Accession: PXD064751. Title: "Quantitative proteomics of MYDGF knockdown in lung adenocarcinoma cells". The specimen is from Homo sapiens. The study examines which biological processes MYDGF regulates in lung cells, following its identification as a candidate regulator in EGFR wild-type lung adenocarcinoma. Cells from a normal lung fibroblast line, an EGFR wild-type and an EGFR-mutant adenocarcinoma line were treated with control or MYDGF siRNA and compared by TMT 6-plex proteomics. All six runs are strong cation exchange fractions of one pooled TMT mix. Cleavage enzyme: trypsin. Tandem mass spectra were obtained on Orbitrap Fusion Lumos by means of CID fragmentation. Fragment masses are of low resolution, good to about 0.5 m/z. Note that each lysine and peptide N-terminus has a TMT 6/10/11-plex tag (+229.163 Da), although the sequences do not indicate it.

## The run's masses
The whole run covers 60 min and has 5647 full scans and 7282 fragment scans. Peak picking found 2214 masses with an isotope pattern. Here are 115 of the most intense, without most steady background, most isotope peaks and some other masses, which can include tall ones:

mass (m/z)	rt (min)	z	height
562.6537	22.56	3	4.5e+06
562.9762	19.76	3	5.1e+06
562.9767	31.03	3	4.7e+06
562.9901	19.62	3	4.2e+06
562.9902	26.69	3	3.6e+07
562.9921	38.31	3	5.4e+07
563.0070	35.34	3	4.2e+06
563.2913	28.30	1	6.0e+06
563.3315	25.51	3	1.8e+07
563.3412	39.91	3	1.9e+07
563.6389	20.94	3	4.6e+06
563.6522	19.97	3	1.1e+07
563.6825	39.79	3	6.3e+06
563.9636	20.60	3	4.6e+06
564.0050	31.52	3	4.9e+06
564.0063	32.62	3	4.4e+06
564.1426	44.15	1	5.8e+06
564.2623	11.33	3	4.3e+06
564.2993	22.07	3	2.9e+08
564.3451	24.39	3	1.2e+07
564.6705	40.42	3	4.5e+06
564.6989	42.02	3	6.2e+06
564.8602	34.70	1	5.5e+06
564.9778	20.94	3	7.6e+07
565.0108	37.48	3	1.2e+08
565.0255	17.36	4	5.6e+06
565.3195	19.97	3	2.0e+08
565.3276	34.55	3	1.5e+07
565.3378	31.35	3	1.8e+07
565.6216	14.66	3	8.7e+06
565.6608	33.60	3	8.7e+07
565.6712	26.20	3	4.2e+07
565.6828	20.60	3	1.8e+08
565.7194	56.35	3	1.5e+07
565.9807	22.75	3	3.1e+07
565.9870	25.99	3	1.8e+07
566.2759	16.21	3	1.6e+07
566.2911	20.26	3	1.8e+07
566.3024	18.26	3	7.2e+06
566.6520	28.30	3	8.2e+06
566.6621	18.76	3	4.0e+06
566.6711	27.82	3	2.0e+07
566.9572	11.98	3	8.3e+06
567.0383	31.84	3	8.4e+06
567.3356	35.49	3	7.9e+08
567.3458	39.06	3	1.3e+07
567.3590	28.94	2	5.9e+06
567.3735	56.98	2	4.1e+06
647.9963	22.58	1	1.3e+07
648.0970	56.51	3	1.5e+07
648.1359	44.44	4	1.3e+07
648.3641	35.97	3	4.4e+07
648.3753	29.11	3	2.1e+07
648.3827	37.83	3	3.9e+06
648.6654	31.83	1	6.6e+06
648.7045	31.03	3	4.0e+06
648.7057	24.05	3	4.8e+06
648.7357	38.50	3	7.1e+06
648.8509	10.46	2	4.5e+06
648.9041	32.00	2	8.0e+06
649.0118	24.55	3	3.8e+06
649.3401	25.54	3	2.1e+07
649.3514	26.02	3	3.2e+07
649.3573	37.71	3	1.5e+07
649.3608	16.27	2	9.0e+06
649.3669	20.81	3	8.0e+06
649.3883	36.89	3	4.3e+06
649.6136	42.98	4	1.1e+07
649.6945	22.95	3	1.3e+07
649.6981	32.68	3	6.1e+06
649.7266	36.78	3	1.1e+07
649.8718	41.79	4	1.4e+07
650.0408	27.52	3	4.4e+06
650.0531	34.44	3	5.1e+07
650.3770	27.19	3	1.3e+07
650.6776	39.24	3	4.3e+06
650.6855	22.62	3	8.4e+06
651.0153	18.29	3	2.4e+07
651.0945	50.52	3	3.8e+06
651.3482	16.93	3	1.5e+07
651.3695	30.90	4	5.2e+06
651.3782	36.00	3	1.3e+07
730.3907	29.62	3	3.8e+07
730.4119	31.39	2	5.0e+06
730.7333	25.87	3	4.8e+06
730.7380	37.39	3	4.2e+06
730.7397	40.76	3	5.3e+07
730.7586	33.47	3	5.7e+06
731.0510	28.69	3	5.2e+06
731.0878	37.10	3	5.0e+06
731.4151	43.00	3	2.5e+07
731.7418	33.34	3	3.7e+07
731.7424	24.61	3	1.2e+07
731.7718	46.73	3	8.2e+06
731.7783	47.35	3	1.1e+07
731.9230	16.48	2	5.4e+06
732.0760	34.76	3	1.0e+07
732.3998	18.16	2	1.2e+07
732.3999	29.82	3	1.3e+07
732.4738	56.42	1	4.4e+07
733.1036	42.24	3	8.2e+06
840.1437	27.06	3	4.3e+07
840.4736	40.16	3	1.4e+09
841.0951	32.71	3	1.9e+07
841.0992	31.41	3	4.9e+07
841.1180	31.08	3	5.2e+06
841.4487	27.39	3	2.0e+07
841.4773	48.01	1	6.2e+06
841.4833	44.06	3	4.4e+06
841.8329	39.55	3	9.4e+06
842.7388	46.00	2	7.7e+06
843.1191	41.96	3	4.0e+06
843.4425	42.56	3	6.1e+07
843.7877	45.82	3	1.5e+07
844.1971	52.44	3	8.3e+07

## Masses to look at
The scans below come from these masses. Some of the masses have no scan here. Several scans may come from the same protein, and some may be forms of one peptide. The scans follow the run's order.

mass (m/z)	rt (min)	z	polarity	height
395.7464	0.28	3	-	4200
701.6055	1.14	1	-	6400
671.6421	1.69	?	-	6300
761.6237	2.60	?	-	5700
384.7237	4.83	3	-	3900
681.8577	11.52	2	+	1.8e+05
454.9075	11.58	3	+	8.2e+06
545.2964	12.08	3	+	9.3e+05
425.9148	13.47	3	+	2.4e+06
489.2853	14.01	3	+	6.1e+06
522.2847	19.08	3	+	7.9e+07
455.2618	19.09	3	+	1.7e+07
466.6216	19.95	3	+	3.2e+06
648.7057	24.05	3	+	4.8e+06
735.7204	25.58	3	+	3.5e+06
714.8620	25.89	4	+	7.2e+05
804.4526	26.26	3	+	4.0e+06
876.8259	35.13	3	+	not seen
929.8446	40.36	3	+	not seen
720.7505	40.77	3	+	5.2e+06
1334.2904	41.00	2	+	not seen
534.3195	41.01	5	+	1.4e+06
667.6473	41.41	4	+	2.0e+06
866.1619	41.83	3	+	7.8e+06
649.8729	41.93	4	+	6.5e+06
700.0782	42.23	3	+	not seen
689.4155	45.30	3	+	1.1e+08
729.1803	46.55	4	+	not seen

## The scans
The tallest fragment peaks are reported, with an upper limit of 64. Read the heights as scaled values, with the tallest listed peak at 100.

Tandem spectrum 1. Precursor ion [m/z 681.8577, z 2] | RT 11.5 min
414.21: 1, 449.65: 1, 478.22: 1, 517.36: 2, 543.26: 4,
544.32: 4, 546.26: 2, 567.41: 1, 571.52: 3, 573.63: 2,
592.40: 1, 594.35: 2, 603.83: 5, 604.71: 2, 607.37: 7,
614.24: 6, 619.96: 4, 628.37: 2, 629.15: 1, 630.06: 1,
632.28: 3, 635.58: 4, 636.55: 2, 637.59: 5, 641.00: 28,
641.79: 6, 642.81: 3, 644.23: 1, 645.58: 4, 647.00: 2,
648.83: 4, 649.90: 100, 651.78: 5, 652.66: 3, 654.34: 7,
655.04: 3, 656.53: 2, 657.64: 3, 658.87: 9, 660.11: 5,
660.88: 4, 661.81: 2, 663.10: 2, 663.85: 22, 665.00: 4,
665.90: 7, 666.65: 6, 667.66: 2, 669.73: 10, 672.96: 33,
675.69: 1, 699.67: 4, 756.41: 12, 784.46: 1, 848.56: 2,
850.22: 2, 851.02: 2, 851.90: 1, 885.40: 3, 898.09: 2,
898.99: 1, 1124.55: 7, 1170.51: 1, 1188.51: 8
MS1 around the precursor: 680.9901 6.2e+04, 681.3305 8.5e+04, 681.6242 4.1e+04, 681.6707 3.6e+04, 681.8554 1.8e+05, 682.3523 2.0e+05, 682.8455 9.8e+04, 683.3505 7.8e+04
Peak identities: y4 at 607.37; b5 at 756.41; b6 +E at 885.40; b8 +M(+15.99)R at 1188.51; p-H2O^2 at 672.96
Proposed sequence: SLNPDEM(+15.99)RR
Probability correct: 98%
Next best: none found

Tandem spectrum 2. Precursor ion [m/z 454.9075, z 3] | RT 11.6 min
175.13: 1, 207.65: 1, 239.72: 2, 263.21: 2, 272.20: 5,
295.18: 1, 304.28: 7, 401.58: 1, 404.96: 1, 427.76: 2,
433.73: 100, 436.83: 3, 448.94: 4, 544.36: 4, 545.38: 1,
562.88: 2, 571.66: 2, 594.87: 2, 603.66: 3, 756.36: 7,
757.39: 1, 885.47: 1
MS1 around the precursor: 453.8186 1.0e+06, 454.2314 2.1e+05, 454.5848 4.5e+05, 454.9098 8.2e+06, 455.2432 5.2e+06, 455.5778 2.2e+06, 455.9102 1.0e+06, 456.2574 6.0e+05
Peak identities: y3^2 +M(+15.99)RR at 239.72; y4^2 +E at 304.28; b3 +SLN at 544.36; b5 +PD at 756.36; b6 +E at 885.47; b8^2 +M(+15.99)R at 594.87; p-H2O^3 at 448.94; b3+i at 545.38; b5+i at 757.39
Proposed sequence: SLNPDEM(+15.99)RR
Probability correct: 90%
Next best: none found

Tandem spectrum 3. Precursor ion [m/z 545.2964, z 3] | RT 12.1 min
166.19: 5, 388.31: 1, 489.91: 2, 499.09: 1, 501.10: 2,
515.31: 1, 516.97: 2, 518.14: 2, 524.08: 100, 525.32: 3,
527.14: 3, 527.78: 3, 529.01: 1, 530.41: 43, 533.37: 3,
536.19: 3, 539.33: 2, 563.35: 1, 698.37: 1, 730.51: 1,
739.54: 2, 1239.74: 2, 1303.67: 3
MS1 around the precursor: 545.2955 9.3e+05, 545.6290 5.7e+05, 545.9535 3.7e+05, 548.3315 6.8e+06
Peak identities: y2^2 +RR at 166.19; y8^2 at 501.10; y9^2 +A at 536.19; b3 +SVM(+15.99) at 563.35; b10 at 1303.67; y9-H2O^2 at 527.14; p-H2O^3 at 539.33
Proposed sequence: SVM(+15.99)AQQANIDRR
Probability correct: 90%
Next best: none found

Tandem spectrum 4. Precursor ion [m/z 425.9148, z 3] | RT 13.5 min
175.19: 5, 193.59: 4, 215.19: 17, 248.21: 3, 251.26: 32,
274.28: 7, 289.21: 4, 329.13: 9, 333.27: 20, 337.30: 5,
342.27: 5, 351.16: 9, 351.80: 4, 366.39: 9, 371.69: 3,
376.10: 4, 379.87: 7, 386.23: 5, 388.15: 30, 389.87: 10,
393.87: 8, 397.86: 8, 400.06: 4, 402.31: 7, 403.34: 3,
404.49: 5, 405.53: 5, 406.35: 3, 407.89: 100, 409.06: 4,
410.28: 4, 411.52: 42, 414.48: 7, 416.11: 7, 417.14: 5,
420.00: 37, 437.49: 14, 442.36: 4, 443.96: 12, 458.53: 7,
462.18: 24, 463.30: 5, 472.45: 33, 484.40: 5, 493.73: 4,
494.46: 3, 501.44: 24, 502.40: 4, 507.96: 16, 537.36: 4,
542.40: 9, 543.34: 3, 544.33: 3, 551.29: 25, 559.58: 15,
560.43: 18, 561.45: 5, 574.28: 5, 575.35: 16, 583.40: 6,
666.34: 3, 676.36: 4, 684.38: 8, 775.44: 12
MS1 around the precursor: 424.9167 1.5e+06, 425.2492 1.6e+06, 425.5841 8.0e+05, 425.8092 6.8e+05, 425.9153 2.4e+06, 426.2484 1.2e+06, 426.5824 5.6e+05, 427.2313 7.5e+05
Peak identities: y1 +R at 175.19; y3 +AS at 333.27; y4 +E at 462.18; y5 +L at 575.35; y6 +T at 676.36; y7 +V at 775.44; y7^2 at 388.15; b1 +R at 386.23; b2 +D at 501.44; b2^2 at 251.26; b4^2 +VT at 351.16; b5^2 +L at 407.89; b6^2 +E at 472.45; b7^2 +A at 507.96; b8^2 +S at 551.29; b3-NH3 at 583.40; b8-H2O^2 at 542.40; p-H2O^3 at 420.00; y4+i at 463.30; b2+i at 502.40
Proposed sequence: RDVTLEASR
Probability correct: 99%
Next best: none found

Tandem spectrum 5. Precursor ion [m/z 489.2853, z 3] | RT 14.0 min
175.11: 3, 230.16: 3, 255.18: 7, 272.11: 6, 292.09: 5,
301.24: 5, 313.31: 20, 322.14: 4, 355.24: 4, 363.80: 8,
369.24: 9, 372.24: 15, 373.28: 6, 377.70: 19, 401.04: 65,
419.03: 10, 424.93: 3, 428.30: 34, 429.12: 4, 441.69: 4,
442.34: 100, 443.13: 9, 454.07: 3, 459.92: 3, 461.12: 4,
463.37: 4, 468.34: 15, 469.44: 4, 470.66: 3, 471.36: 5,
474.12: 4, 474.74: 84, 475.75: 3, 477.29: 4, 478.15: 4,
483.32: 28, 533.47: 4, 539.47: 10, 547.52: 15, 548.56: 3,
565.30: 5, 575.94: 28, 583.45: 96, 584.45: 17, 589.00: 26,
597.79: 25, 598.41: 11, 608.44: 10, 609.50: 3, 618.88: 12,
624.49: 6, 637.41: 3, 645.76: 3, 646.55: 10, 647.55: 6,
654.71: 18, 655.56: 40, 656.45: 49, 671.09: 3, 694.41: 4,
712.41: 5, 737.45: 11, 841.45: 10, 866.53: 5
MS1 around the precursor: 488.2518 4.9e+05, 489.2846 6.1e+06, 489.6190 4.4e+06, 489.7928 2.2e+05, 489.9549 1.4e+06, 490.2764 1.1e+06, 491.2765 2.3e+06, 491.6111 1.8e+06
Peak identities: y1 +R at 175.11; y2 +P at 272.11; y6 at 712.41; y7 +E at 841.45; b1 +A at 301.24; b2 +A at 372.24; b4^2 +PR at 313.31; b5^2 +E at 377.70; b6^2 +E at 442.34; b8^2 +PL at 547.52; b9^2 +T at 597.79; b10^2 +P at 646.55; y2-NH3 at 255.18; y4-H2O at 468.34; b4-NH3 at 608.44; b9-H2O^2 at 589.00; y5 or y10^2 at 583.45; p-H2O^3 at 483.32; b4-NH3+i at 609.50
Proposed sequence: AAPREEPLTPR
Probability correct: 99%
Next best: none found

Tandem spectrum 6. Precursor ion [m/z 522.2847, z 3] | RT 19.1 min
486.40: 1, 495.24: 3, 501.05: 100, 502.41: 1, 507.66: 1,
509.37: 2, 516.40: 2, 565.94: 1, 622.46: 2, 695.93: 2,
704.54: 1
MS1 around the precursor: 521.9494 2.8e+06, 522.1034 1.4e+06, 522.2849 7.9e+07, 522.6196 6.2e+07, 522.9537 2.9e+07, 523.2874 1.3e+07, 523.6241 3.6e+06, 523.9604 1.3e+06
Peak identities: b9^2 at 622.46
Proposed sequence: NRETASELLM(+15.99)R
Probability correct: 90%
Next best: none found

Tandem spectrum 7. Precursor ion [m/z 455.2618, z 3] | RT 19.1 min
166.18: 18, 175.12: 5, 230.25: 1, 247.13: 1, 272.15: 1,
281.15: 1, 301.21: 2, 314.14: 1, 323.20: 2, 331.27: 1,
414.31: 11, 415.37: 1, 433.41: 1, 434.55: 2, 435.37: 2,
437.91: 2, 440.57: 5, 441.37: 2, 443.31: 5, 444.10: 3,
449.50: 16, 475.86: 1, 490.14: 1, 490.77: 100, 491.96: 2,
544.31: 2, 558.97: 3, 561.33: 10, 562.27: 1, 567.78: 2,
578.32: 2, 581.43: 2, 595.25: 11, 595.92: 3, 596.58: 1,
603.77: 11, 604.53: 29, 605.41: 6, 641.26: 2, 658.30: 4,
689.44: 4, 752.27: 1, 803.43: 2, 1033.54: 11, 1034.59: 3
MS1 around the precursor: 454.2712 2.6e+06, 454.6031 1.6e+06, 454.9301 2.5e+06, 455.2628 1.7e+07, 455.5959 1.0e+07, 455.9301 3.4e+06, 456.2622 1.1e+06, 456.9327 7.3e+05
Peak identities: y1 +R at 175.12; y2^2 +R at 166.18; b2 +AL at 414.31; b4 +FQ at 689.44; b7 +NTE at 1033.54; b8^2 +R at 595.25; y3-NH3 at 443.31; y5-NH3 at 658.30; y4 or b3 at 561.33; p-H2O^3 at 449.50; b2+i at 415.37; b7+i at 1034.59
Proposed sequence: ALFQNTERR
Probability correct: 99%
Next best: none found

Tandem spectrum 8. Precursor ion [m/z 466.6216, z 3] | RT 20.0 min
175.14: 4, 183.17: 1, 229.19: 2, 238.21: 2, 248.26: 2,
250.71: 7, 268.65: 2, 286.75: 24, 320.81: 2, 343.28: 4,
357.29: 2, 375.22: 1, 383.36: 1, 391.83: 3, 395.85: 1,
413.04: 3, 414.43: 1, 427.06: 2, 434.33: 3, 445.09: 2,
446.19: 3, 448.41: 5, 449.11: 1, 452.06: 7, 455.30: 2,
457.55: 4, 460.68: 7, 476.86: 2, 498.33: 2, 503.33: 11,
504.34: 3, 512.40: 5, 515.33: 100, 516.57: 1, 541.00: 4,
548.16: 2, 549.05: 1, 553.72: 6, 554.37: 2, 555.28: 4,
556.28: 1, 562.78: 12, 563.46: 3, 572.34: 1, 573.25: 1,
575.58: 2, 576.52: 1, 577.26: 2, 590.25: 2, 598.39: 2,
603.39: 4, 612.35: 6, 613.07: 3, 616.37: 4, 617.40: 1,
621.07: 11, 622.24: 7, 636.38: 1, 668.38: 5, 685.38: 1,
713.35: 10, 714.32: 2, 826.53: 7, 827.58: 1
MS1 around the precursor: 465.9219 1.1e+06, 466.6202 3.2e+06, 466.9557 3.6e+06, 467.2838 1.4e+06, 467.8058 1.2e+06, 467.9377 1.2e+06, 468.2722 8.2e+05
Peak identities: y1 +R at 175.14; y4 +ATV at 446.19; y5 +G at 503.33; y6 +L at 616.37; y7 +P at 713.35; y8 +I at 826.53; b2^2 +AR at 229.19; b3^2 +D at 286.75; b4^2 +I at 343.28; b5^2 +P at 391.83; b6^2 +L at 448.41; b8^2 +GA at 512.40; b9^2 +T at 562.78; b10^2 +V at 612.35; b3-NH3 at 555.28; b4-NH3 at 668.38; y5+i at 504.34; b3-NH3+i at 556.28; y6+i at 617.40; y7+i at 714.32; y8+i at 827.58
Proposed sequence: ARDIPLGATVR
Probability correct: 99%
Next best: none found

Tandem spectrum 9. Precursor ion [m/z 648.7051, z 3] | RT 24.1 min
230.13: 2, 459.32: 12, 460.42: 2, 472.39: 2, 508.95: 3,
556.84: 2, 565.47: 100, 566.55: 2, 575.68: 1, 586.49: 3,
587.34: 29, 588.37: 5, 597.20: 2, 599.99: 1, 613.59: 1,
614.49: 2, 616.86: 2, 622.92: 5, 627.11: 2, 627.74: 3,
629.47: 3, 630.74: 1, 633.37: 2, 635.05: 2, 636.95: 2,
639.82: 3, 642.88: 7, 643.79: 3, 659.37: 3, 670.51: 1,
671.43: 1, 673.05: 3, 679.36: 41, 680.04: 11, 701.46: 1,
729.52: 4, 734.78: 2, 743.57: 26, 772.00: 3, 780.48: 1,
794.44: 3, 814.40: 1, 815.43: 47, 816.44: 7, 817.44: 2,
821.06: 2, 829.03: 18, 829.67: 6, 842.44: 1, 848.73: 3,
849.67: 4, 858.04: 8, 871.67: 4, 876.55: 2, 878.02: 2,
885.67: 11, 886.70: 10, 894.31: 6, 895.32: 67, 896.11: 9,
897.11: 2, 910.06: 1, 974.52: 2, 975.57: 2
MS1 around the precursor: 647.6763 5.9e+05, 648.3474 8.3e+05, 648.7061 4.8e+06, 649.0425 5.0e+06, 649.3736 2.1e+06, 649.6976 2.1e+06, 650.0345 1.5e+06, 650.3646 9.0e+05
Peak identities: y4 at 459.32; y6 +AE at 659.37; y7^2 +K at 508.95; y8^2 +I at 565.47; y9^2 +D at 622.92; b4 at 587.34; b6 +LD at 815.43; b10^2 at 743.57; b11^2 +G at 772.00; b12^2 +N at 829.03; b13^2 +I at 885.67; y10^2 or b9^2 at 679.36; y4+i at 460.42; b6+i at 816.44
Proposed sequence: GANDLDIKAEGNIR
Probability correct: 99%
Next best: none found

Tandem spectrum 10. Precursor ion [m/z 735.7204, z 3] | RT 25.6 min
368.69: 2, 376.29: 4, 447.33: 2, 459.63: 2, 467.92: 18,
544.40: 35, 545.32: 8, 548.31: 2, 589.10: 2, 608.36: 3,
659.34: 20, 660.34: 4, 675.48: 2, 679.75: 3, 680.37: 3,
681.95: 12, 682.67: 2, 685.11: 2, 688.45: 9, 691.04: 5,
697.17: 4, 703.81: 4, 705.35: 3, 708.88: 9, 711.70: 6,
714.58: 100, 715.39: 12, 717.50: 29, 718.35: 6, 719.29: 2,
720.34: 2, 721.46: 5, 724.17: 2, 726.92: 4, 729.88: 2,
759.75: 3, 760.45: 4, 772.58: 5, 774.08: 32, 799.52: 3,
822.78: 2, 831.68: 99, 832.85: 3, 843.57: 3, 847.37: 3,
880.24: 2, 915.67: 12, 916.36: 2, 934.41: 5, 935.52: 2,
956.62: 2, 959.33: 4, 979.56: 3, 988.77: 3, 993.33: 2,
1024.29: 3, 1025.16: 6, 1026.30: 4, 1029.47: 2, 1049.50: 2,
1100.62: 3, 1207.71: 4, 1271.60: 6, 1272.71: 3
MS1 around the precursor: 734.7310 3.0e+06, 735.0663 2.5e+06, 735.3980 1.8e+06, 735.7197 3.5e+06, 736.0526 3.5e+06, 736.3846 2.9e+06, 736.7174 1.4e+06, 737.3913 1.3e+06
Peak identities: y1 +K at 376.29; y2 +A at 447.33; y3 +P at 544.40; y4 +D at 659.34; y5 +L at 772.58; y6 +A at 843.57; y11^2 at 726.92; b5 at 916.36; b6 +I at 1029.47; b7 +A at 1100.62; b8^2 +D at 608.36; b9^2 +M(+15.99) at 681.95; b10^2 +A at 717.50; b11^2 +L at 774.08; b12^2 +D at 831.68; b14^2 or y14-H2O^2 at 915.67; y3+i at 545.32; y4+i at 660.34
Proposed sequence: QHEEYIADM(+15.99)ALDPAK
Probability correct: 99%
Next best: none found

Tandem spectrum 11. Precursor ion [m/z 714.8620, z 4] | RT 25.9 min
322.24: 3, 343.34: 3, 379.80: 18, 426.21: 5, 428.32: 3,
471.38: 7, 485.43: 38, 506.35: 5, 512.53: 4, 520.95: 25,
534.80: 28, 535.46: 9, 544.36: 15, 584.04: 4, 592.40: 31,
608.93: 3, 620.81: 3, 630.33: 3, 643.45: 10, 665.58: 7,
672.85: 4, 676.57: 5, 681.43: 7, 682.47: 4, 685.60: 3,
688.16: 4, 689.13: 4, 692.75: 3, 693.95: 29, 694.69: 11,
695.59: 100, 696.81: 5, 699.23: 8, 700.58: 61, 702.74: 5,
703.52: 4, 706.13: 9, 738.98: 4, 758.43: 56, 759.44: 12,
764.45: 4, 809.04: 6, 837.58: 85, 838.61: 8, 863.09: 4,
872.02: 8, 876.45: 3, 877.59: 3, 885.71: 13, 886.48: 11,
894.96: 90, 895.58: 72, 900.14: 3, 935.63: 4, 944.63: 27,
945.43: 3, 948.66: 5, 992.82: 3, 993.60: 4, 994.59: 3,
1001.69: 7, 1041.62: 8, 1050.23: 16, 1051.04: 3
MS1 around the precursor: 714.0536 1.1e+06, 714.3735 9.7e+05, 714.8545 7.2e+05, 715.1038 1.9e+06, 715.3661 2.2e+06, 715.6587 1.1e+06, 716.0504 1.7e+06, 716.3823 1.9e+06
Peak identities: y9^2 at 544.36; y11^2 +LE at 665.58; y13^3 +TE at 520.95; y14^2 +G at 809.04; y15^2 +G at 837.58; y16^2 +N(+0.98) at 894.96; y17^2 +V at 944.63; y18^2 +N at 1001.69; y19^2 +P at 1050.23; b1 +L at 343.34; b2 +Y at 506.35; b3 +H at 643.45; b4 +D at 758.43; b4^2 at 379.80; b6^2 +PN at 485.43; b7^2 +V at 534.80; b8^2 +N(+0.98) at 592.40; b12^2 at 764.45; b14^2 +LE at 885.71; b4+i at 759.44
Proposed sequence: LYHDPNVN(+0.98)GGTELEPVEGNPYRR
Probability correct: 98%
Next best: none found

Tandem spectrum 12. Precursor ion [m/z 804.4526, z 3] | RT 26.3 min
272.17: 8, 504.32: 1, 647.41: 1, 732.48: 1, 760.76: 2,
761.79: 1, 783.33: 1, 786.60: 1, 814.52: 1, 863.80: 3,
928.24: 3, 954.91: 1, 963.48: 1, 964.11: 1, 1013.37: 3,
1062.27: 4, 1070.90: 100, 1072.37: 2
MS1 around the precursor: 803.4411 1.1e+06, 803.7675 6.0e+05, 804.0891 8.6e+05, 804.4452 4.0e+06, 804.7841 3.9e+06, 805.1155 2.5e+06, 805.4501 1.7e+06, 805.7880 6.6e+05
Peak identities: y2 +PR at 272.17; b11^2 at 863.80; b12^2 +E at 928.24; b14^2 +AV at 1013.37; b15^2 +D at 1070.90
Proposed sequence: QLEKELQGQNVEAVDPR
Probability correct: 90%
Next best: none found

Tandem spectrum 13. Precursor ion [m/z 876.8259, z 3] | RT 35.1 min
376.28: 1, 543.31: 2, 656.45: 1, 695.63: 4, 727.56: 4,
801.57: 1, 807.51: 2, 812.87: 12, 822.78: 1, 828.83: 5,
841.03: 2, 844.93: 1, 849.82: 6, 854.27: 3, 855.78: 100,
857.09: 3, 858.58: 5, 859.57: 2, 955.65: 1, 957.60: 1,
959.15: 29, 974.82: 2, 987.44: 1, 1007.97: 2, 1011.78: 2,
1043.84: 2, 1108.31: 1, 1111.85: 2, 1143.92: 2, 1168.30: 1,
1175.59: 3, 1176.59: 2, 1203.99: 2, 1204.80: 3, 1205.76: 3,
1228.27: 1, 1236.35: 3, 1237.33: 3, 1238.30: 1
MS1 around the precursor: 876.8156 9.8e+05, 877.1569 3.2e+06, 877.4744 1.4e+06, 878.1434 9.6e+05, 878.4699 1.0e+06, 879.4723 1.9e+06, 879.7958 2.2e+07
Peak identities: y8^2 at 727.56; y15^2 at 1143.92; b6 at 858.58; b8 +VW(+31.99) at 1175.59; b6+i at 859.57; b8+i at 1176.59
Proposed sequence: LAEISDVW(+31.99)EEM(+15.99)KTTLK
Probability correct: 40%
Next best: none found

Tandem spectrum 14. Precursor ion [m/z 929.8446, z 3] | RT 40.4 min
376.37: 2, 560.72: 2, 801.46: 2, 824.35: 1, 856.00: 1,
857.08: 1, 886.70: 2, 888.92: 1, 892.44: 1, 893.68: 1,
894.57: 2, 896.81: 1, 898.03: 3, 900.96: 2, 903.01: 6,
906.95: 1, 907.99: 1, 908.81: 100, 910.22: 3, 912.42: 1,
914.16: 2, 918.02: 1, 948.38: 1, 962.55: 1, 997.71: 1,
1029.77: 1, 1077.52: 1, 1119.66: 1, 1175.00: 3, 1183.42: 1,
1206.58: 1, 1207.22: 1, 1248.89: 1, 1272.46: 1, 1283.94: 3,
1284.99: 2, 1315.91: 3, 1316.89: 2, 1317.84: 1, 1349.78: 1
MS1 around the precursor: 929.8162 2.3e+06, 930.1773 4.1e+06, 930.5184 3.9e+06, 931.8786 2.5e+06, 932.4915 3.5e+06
Peak identities: b6 at 801.46; b15-H2O^2 at 898.03
Proposed sequence: ESVNAAFEM(+15.99)TLTEGSKLEK
Probability correct: 90%
Next best: none found

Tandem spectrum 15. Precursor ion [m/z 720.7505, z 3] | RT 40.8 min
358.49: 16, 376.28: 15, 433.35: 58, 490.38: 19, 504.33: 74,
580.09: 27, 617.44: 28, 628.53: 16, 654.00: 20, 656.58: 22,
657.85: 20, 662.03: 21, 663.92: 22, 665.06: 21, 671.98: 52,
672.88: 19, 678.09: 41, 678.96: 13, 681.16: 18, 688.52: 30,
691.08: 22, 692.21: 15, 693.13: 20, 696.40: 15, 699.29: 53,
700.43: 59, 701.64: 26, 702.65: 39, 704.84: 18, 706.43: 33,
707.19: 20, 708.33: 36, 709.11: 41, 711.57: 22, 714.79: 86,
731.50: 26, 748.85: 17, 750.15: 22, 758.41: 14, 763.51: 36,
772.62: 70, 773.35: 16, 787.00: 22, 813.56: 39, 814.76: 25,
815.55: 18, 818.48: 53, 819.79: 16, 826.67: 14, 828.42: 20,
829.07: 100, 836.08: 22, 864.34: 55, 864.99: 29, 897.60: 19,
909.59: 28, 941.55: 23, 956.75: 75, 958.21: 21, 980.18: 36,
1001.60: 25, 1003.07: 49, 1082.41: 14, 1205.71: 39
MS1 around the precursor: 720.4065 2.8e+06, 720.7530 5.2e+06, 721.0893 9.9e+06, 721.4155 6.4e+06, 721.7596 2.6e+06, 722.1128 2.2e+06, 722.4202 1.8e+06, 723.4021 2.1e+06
Peak identities: y1 +K at 376.28; y2 +G at 433.35; y3 +A at 504.33; y4 +L at 617.44; y5 +N at 731.50; y6 +S at 818.48; y13^2 at 836.08; y14^2 +F at 909.59; b2 +LF at 490.38; b4 +PL at 700.43; b5 +I at 813.56; b6 +Q at 941.55; b8 +TM(+31.99) at 1205.71; b9^2 +H at 671.98; b11^2 +SN at 772.62; b12^2 +L at 829.07; b13^2 +A at 864.34; b10-H2O^2 at 706.43; b11-H2O^2 at 763.51; p-H2O^3 at 714.79
Proposed sequence: LFPLIQTM(+31.99)HSNLAGK
Probability correct: 85%
Next best: none found

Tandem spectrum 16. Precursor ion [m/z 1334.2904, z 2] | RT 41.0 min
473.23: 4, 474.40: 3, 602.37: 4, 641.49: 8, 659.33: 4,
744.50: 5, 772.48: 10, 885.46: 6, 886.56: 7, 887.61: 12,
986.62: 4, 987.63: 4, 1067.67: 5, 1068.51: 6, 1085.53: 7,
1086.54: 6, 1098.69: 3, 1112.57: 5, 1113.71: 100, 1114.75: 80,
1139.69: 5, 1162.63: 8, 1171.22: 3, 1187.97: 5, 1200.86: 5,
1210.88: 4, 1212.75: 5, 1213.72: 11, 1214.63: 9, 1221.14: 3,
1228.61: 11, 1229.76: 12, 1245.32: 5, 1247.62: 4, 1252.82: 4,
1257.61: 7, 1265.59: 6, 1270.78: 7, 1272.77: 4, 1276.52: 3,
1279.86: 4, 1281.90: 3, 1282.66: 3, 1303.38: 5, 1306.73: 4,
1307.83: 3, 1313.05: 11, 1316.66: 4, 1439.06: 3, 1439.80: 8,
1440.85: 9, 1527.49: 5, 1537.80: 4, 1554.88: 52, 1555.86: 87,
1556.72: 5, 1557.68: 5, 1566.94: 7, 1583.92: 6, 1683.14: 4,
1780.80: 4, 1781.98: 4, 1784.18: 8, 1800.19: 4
Peak identities: y4 at 887.61; y6 +PE at 1113.71; y7 +D at 1228.61; b3 +DAG at 473.23; b4 +E at 602.37; b5 +G at 659.33; b6 +L at 772.48; b7 +L at 885.46; b8 +T at 986.62; b9 +V at 1085.53; b10 +Q at 1213.72; b12 +IL at 1439.80; b13 +D at 1554.88; b9-H2O at 1067.67; b13-NH3 at 1537.80; a6 at 744.50; b9+i at 1086.54; y6+i at 1114.75; b10+i at 1214.63; b12+i at 1440.85
Proposed sequence: DAGEGLLTVQILDPEGKPK
Probability correct: 99%
Next best: none found

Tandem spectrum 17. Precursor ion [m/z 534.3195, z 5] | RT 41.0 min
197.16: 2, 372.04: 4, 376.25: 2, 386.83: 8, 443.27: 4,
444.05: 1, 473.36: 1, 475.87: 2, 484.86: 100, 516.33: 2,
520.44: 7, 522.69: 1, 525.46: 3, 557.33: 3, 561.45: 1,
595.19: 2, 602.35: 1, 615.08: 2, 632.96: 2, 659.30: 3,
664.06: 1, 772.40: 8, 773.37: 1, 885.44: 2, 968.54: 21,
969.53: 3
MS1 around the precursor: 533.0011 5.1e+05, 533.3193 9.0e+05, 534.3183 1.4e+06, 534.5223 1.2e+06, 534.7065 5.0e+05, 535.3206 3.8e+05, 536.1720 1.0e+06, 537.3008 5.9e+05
Same neutral mass as scan 16, at another charge and at about the same time. Shared peaks include scan 16's b5, b6 and b7.
Peak identities: y1 +K at 376.25; y6^2 at 557.33; b5 at 659.30; b6 +L at 772.40; b6^2 at 386.83; b7 +L at 885.44; b7^2 at 443.27; b8-H2O at 968.54; b8-H2O^2 at 484.86; b6+i at 773.37; b8-H2O+i at 969.53
Proposed sequence: DAGEGLLTVQILDPEGKPK
Probability correct: 99%
Next best: none found

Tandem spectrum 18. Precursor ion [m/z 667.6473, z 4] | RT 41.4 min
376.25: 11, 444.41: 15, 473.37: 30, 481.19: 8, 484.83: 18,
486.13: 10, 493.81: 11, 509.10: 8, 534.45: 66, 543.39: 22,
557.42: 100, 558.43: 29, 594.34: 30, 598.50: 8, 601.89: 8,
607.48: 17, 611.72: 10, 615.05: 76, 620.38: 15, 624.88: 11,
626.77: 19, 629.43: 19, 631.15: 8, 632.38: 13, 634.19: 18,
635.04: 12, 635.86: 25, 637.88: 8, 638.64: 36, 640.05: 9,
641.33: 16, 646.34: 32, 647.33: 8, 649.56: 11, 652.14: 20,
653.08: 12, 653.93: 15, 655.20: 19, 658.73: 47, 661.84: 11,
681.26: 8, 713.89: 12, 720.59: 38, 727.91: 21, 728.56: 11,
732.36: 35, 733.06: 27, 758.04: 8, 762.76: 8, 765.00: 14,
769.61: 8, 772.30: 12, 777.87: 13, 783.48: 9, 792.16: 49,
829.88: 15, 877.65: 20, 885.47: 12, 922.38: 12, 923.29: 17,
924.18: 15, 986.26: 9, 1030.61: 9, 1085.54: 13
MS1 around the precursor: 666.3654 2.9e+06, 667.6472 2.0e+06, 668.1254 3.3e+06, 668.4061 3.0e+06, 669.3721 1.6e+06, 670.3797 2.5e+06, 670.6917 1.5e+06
Same neutral mass as scan 17, in a different charge state and at about the same time. Recurring here: scan 17's b6, b7, y1 and y6^2.
Peak identities: y1 +K at 376.25; y2 +P at 473.37; y6^2 at 557.42; y7^2 +D at 615.05; y9^2 +IL at 727.91; y10^2 +Q at 792.16; b6 at 772.30; b7 +L at 885.47; b9 +TV at 1085.54; b9^2 at 543.39; b10^2 +Q at 607.48; b12^2 +IL at 720.59; b13^2 +D at 777.87; b5-H2O at 641.33; b9-H2O^2 at 534.45
Proposed sequence: DAGEGLLTVQILDPEGKPK
Probability correct: 99%
Next best: none found

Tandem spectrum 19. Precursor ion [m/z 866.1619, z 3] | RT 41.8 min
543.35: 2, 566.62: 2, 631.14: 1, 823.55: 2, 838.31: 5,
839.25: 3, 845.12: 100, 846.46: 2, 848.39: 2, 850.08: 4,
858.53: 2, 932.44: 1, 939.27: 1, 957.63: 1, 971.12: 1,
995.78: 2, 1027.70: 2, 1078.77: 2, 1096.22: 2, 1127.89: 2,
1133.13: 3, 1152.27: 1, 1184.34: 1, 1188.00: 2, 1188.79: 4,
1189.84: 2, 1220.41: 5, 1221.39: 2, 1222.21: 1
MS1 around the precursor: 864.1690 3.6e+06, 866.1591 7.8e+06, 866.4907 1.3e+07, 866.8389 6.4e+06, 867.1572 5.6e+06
Peak identities: none
Proposed sequence: LAEISDVWEEM(+15.99)KTTLK
Probability correct: 90%
Next best: none found

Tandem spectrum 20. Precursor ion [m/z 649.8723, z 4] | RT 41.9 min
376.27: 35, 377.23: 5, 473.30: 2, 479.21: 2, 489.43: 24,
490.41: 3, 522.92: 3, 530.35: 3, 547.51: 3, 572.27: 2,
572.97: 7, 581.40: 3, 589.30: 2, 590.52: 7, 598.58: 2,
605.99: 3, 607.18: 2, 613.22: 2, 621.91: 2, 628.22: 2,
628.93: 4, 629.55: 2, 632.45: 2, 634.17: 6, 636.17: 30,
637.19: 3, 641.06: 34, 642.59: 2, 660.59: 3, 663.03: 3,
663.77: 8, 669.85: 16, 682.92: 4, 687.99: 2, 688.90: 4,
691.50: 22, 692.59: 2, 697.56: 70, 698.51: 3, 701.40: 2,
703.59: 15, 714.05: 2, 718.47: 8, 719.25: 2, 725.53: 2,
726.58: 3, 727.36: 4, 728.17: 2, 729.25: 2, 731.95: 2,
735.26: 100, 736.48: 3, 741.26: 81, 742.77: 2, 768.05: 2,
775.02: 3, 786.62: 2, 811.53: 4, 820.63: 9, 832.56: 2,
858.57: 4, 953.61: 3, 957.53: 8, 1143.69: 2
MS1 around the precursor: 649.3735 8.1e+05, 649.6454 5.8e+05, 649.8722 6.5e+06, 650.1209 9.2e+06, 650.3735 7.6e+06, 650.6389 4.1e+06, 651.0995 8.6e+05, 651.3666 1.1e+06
Peak identities: y1 +K at 376.27; y2 +L at 489.43; y3 +T at 590.52; y4 +T at 691.50; y9^2 at 820.63; b6 at 858.57; b7 +V at 957.53; b8 +W at 1143.69; b11^2 +EEM(+15.99) at 775.02; b12^2 +K at 953.61; y1+i at 377.23; y2+i at 490.41; y4+i at 692.59
Proposed sequence: LAEISDVWEEM(+15.99)KTTLK
Probability correct: 99%
Next best: none found

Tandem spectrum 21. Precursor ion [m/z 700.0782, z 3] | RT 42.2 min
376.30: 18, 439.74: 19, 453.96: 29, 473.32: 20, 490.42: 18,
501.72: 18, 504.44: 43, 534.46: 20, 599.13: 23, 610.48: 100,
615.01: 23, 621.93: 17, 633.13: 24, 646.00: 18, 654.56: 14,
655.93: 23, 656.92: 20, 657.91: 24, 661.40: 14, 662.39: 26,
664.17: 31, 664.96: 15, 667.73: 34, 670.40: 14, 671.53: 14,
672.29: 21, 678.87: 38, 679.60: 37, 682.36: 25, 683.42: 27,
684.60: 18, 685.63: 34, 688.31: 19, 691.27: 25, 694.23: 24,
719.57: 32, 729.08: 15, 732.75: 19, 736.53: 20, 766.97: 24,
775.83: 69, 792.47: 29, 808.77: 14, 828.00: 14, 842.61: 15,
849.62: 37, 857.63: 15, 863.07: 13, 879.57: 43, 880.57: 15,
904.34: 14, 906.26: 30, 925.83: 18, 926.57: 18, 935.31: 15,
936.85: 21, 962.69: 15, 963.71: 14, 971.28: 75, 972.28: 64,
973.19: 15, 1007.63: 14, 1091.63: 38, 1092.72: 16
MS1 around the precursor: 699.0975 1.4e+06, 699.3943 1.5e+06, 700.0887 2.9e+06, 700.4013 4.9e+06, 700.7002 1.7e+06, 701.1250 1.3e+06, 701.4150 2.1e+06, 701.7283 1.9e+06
Peak identities: y5 at 661.40; y6 +W(+31.99) at 879.57; y8 +PD at 1091.63; b4^2 at 453.96; b5 +T at 1007.63; b5^2 at 504.44; b7^2 +PD at 610.48; b8^2 +W(+31.99) at 719.57; b9^2 +I at 775.83; b10^2 +F at 849.62; b11^2 +L at 906.26; b12^2 +L at 962.69; p-H2O^3 at 694.23; y6+i at 880.57; y8+i at 1092.72
Proposed sequence: KVGYTPDW(+31.99)IFLLR
Probability correct: 90%
Next best: none found

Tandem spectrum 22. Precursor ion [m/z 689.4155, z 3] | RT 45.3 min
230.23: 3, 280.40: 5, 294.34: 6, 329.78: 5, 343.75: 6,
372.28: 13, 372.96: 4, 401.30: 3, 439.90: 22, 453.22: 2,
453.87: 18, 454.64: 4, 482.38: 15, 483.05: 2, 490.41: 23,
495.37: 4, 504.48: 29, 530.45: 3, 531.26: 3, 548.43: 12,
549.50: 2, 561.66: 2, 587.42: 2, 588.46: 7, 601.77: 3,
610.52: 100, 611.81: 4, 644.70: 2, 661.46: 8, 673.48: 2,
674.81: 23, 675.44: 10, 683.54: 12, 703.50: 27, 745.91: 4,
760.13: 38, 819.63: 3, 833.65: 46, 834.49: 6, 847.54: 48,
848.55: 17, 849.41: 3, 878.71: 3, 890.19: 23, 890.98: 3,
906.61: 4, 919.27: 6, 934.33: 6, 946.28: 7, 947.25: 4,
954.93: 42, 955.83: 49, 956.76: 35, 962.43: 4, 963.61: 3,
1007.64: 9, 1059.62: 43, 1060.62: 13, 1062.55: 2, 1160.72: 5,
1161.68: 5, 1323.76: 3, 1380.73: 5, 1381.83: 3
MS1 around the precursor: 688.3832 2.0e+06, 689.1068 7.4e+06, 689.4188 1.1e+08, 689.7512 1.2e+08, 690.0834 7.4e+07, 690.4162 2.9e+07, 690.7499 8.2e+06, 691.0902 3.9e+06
Relative to scan 21, this peptide measures about 31.99 Da lighter. The peaks in common include that scan's b4^2, b5, b5^2, b7^2 and y5. Moved by the same mass, divided by the ion's charge: scan 21's b8^2 to 703.50, b9^2 to 760.13, b10^2 to 833.65, b11^2 to 890.19, y6 to 847.54.
Peak identities: y3 +LLR at 401.30; y4 +F at 548.43; y5 +I at 661.46; y6 +W at 847.54; y7 +D at 962.43; y8 +P at 1059.62; y9 +T at 1160.72; y10 +Y at 1323.76; y11 +G at 1380.73; b1 +K at 587.42; b1^2 at 294.34; b2^2 +V at 343.75; b3^2 +G at 372.28; b4 +Y at 906.61; b4^2 at 453.87; b5 +T at 1007.64; b5^2 at 504.48; b7^2 +PD at 610.52; b8^2 +W at 703.50; b9^2 +I at 760.13; b10^2 +F at 833.65; b11^2 +L at 890.19; p-H2O^3 at 683.54; y4+i at 549.50; y6+i at 848.55; y8+i at 1060.62; y9+i at 1161.68; y11+i at 1381.83
Proposed sequence: KVGYTPDWIFLLR
Probability correct: 99%
Next best: none found

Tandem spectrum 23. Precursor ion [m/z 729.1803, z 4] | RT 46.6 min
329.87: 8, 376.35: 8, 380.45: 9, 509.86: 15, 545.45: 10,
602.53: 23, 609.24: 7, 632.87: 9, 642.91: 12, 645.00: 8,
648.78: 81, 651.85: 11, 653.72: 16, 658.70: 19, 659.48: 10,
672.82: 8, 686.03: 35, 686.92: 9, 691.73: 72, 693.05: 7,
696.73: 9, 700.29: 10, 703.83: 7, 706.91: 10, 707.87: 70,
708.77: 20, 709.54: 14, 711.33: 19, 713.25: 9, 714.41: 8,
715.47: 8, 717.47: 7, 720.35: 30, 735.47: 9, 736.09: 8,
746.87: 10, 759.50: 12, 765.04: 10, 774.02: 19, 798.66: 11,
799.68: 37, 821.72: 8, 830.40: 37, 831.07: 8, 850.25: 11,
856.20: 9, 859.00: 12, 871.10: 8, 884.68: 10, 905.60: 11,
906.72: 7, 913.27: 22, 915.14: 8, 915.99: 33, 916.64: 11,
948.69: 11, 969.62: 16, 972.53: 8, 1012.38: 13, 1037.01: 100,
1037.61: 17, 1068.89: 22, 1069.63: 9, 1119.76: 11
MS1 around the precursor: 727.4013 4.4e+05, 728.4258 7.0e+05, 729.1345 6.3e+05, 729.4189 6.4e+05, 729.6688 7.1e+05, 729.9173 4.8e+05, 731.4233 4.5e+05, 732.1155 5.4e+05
Peak identities: y1 +K at 376.35; y9^2 at 686.03; y10^2 +V at 735.47; y11^2 +Q at 799.68; y12^2 +L at 856.20; y14^2 +NA at 948.69; b3^2 +ELW at 329.87
Proposed sequence: ELWMDNNALQVLPGSIGKLK
Probability correct: 55%
Next best: none found

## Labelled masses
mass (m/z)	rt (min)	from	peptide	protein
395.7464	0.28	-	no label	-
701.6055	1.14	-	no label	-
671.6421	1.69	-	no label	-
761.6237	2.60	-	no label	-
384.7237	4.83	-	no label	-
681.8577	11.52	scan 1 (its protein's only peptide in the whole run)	SLNPDEM(+15.99)RR	KPNA1 (rests on one peptide)
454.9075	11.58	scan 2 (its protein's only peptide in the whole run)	SLNPDEM(+15.99)RR	KPNA1 (rests on one peptide)
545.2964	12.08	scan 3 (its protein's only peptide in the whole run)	SVM(+15.99)AQQANIDRR	SMG7 (rests on one peptide)
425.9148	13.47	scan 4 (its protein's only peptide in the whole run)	RDVTLEASR	PPP2R2C (or a close relative) (rests on one peptide)
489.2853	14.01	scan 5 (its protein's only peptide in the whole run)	AAPREEPLTPR	INPPL1 (rests on one peptide)
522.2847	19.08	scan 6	NRETASELLM(+15.99)R	SPTBN1
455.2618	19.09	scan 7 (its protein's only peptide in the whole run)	ALFQNTERR	ZW10 (rests on one peptide)
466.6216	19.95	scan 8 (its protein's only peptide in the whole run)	ARDIPLGATVR	PALS1 (rests on one peptide)
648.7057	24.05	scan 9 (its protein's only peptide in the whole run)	GANDLDIKAEGNIR	COL5A2 (rests on one peptide)
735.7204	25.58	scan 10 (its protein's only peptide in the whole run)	QHEEYIADM(+15.99)ALDPAK	WDR55 (rests on one peptide)
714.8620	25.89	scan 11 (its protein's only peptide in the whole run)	LYHDPNVN(+0.98)GGTELEPVEGNPYRR	NUP107 (rests on one peptide)
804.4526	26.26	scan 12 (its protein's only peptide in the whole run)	QLEKELQGQNVEAVDPR	ANKRD13A (rests on one peptide)
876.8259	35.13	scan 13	LAEISDVW(+31.99)EEM(+15.99)KTTLK (only a guess)	SPTBN1, if the peptide is right
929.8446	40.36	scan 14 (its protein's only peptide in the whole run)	ESVNAAFEM(+15.99)TLTEGSKLEK	ECHS1 (rests on one peptide)
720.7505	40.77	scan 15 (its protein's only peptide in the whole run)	LFPLIQTM(+31.99)HSNLAGK	PABPC4 (rests on one peptide)
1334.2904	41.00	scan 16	DAGEGLLTVQILDPEGKPK	FLNC
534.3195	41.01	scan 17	DAGEGLLTVQILDPEGKPK	FLNC
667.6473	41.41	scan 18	DAGEGLLTVQILDPEGKPK	FLNC
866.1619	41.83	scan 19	LAEISDVWEEM(+15.99)KTTLK	SPTBN1
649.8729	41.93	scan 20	LAEISDVWEEM(+15.99)KTTLK	SPTBN1
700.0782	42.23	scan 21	KVGYTPDW(+31.99)IFLLR	CLTC (or a close relative)
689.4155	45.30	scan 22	KVGYTPDWIFLLR	CLTC (or a close relative)
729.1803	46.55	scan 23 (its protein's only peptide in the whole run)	ELWMDNNALQVLPGSIGKLK (uncertain)	LRRC7, if the peptide is right (rests on one peptide)

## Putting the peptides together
- Scans 6, 19 and 20: 2 peptides of Spectrin beta chain, non-erythrocytic 1 (SPTBN1, Q01082). These scans cover residues 1037-1052 and 1260-1270 of its 2364 residues. Scan 13 may belong here too.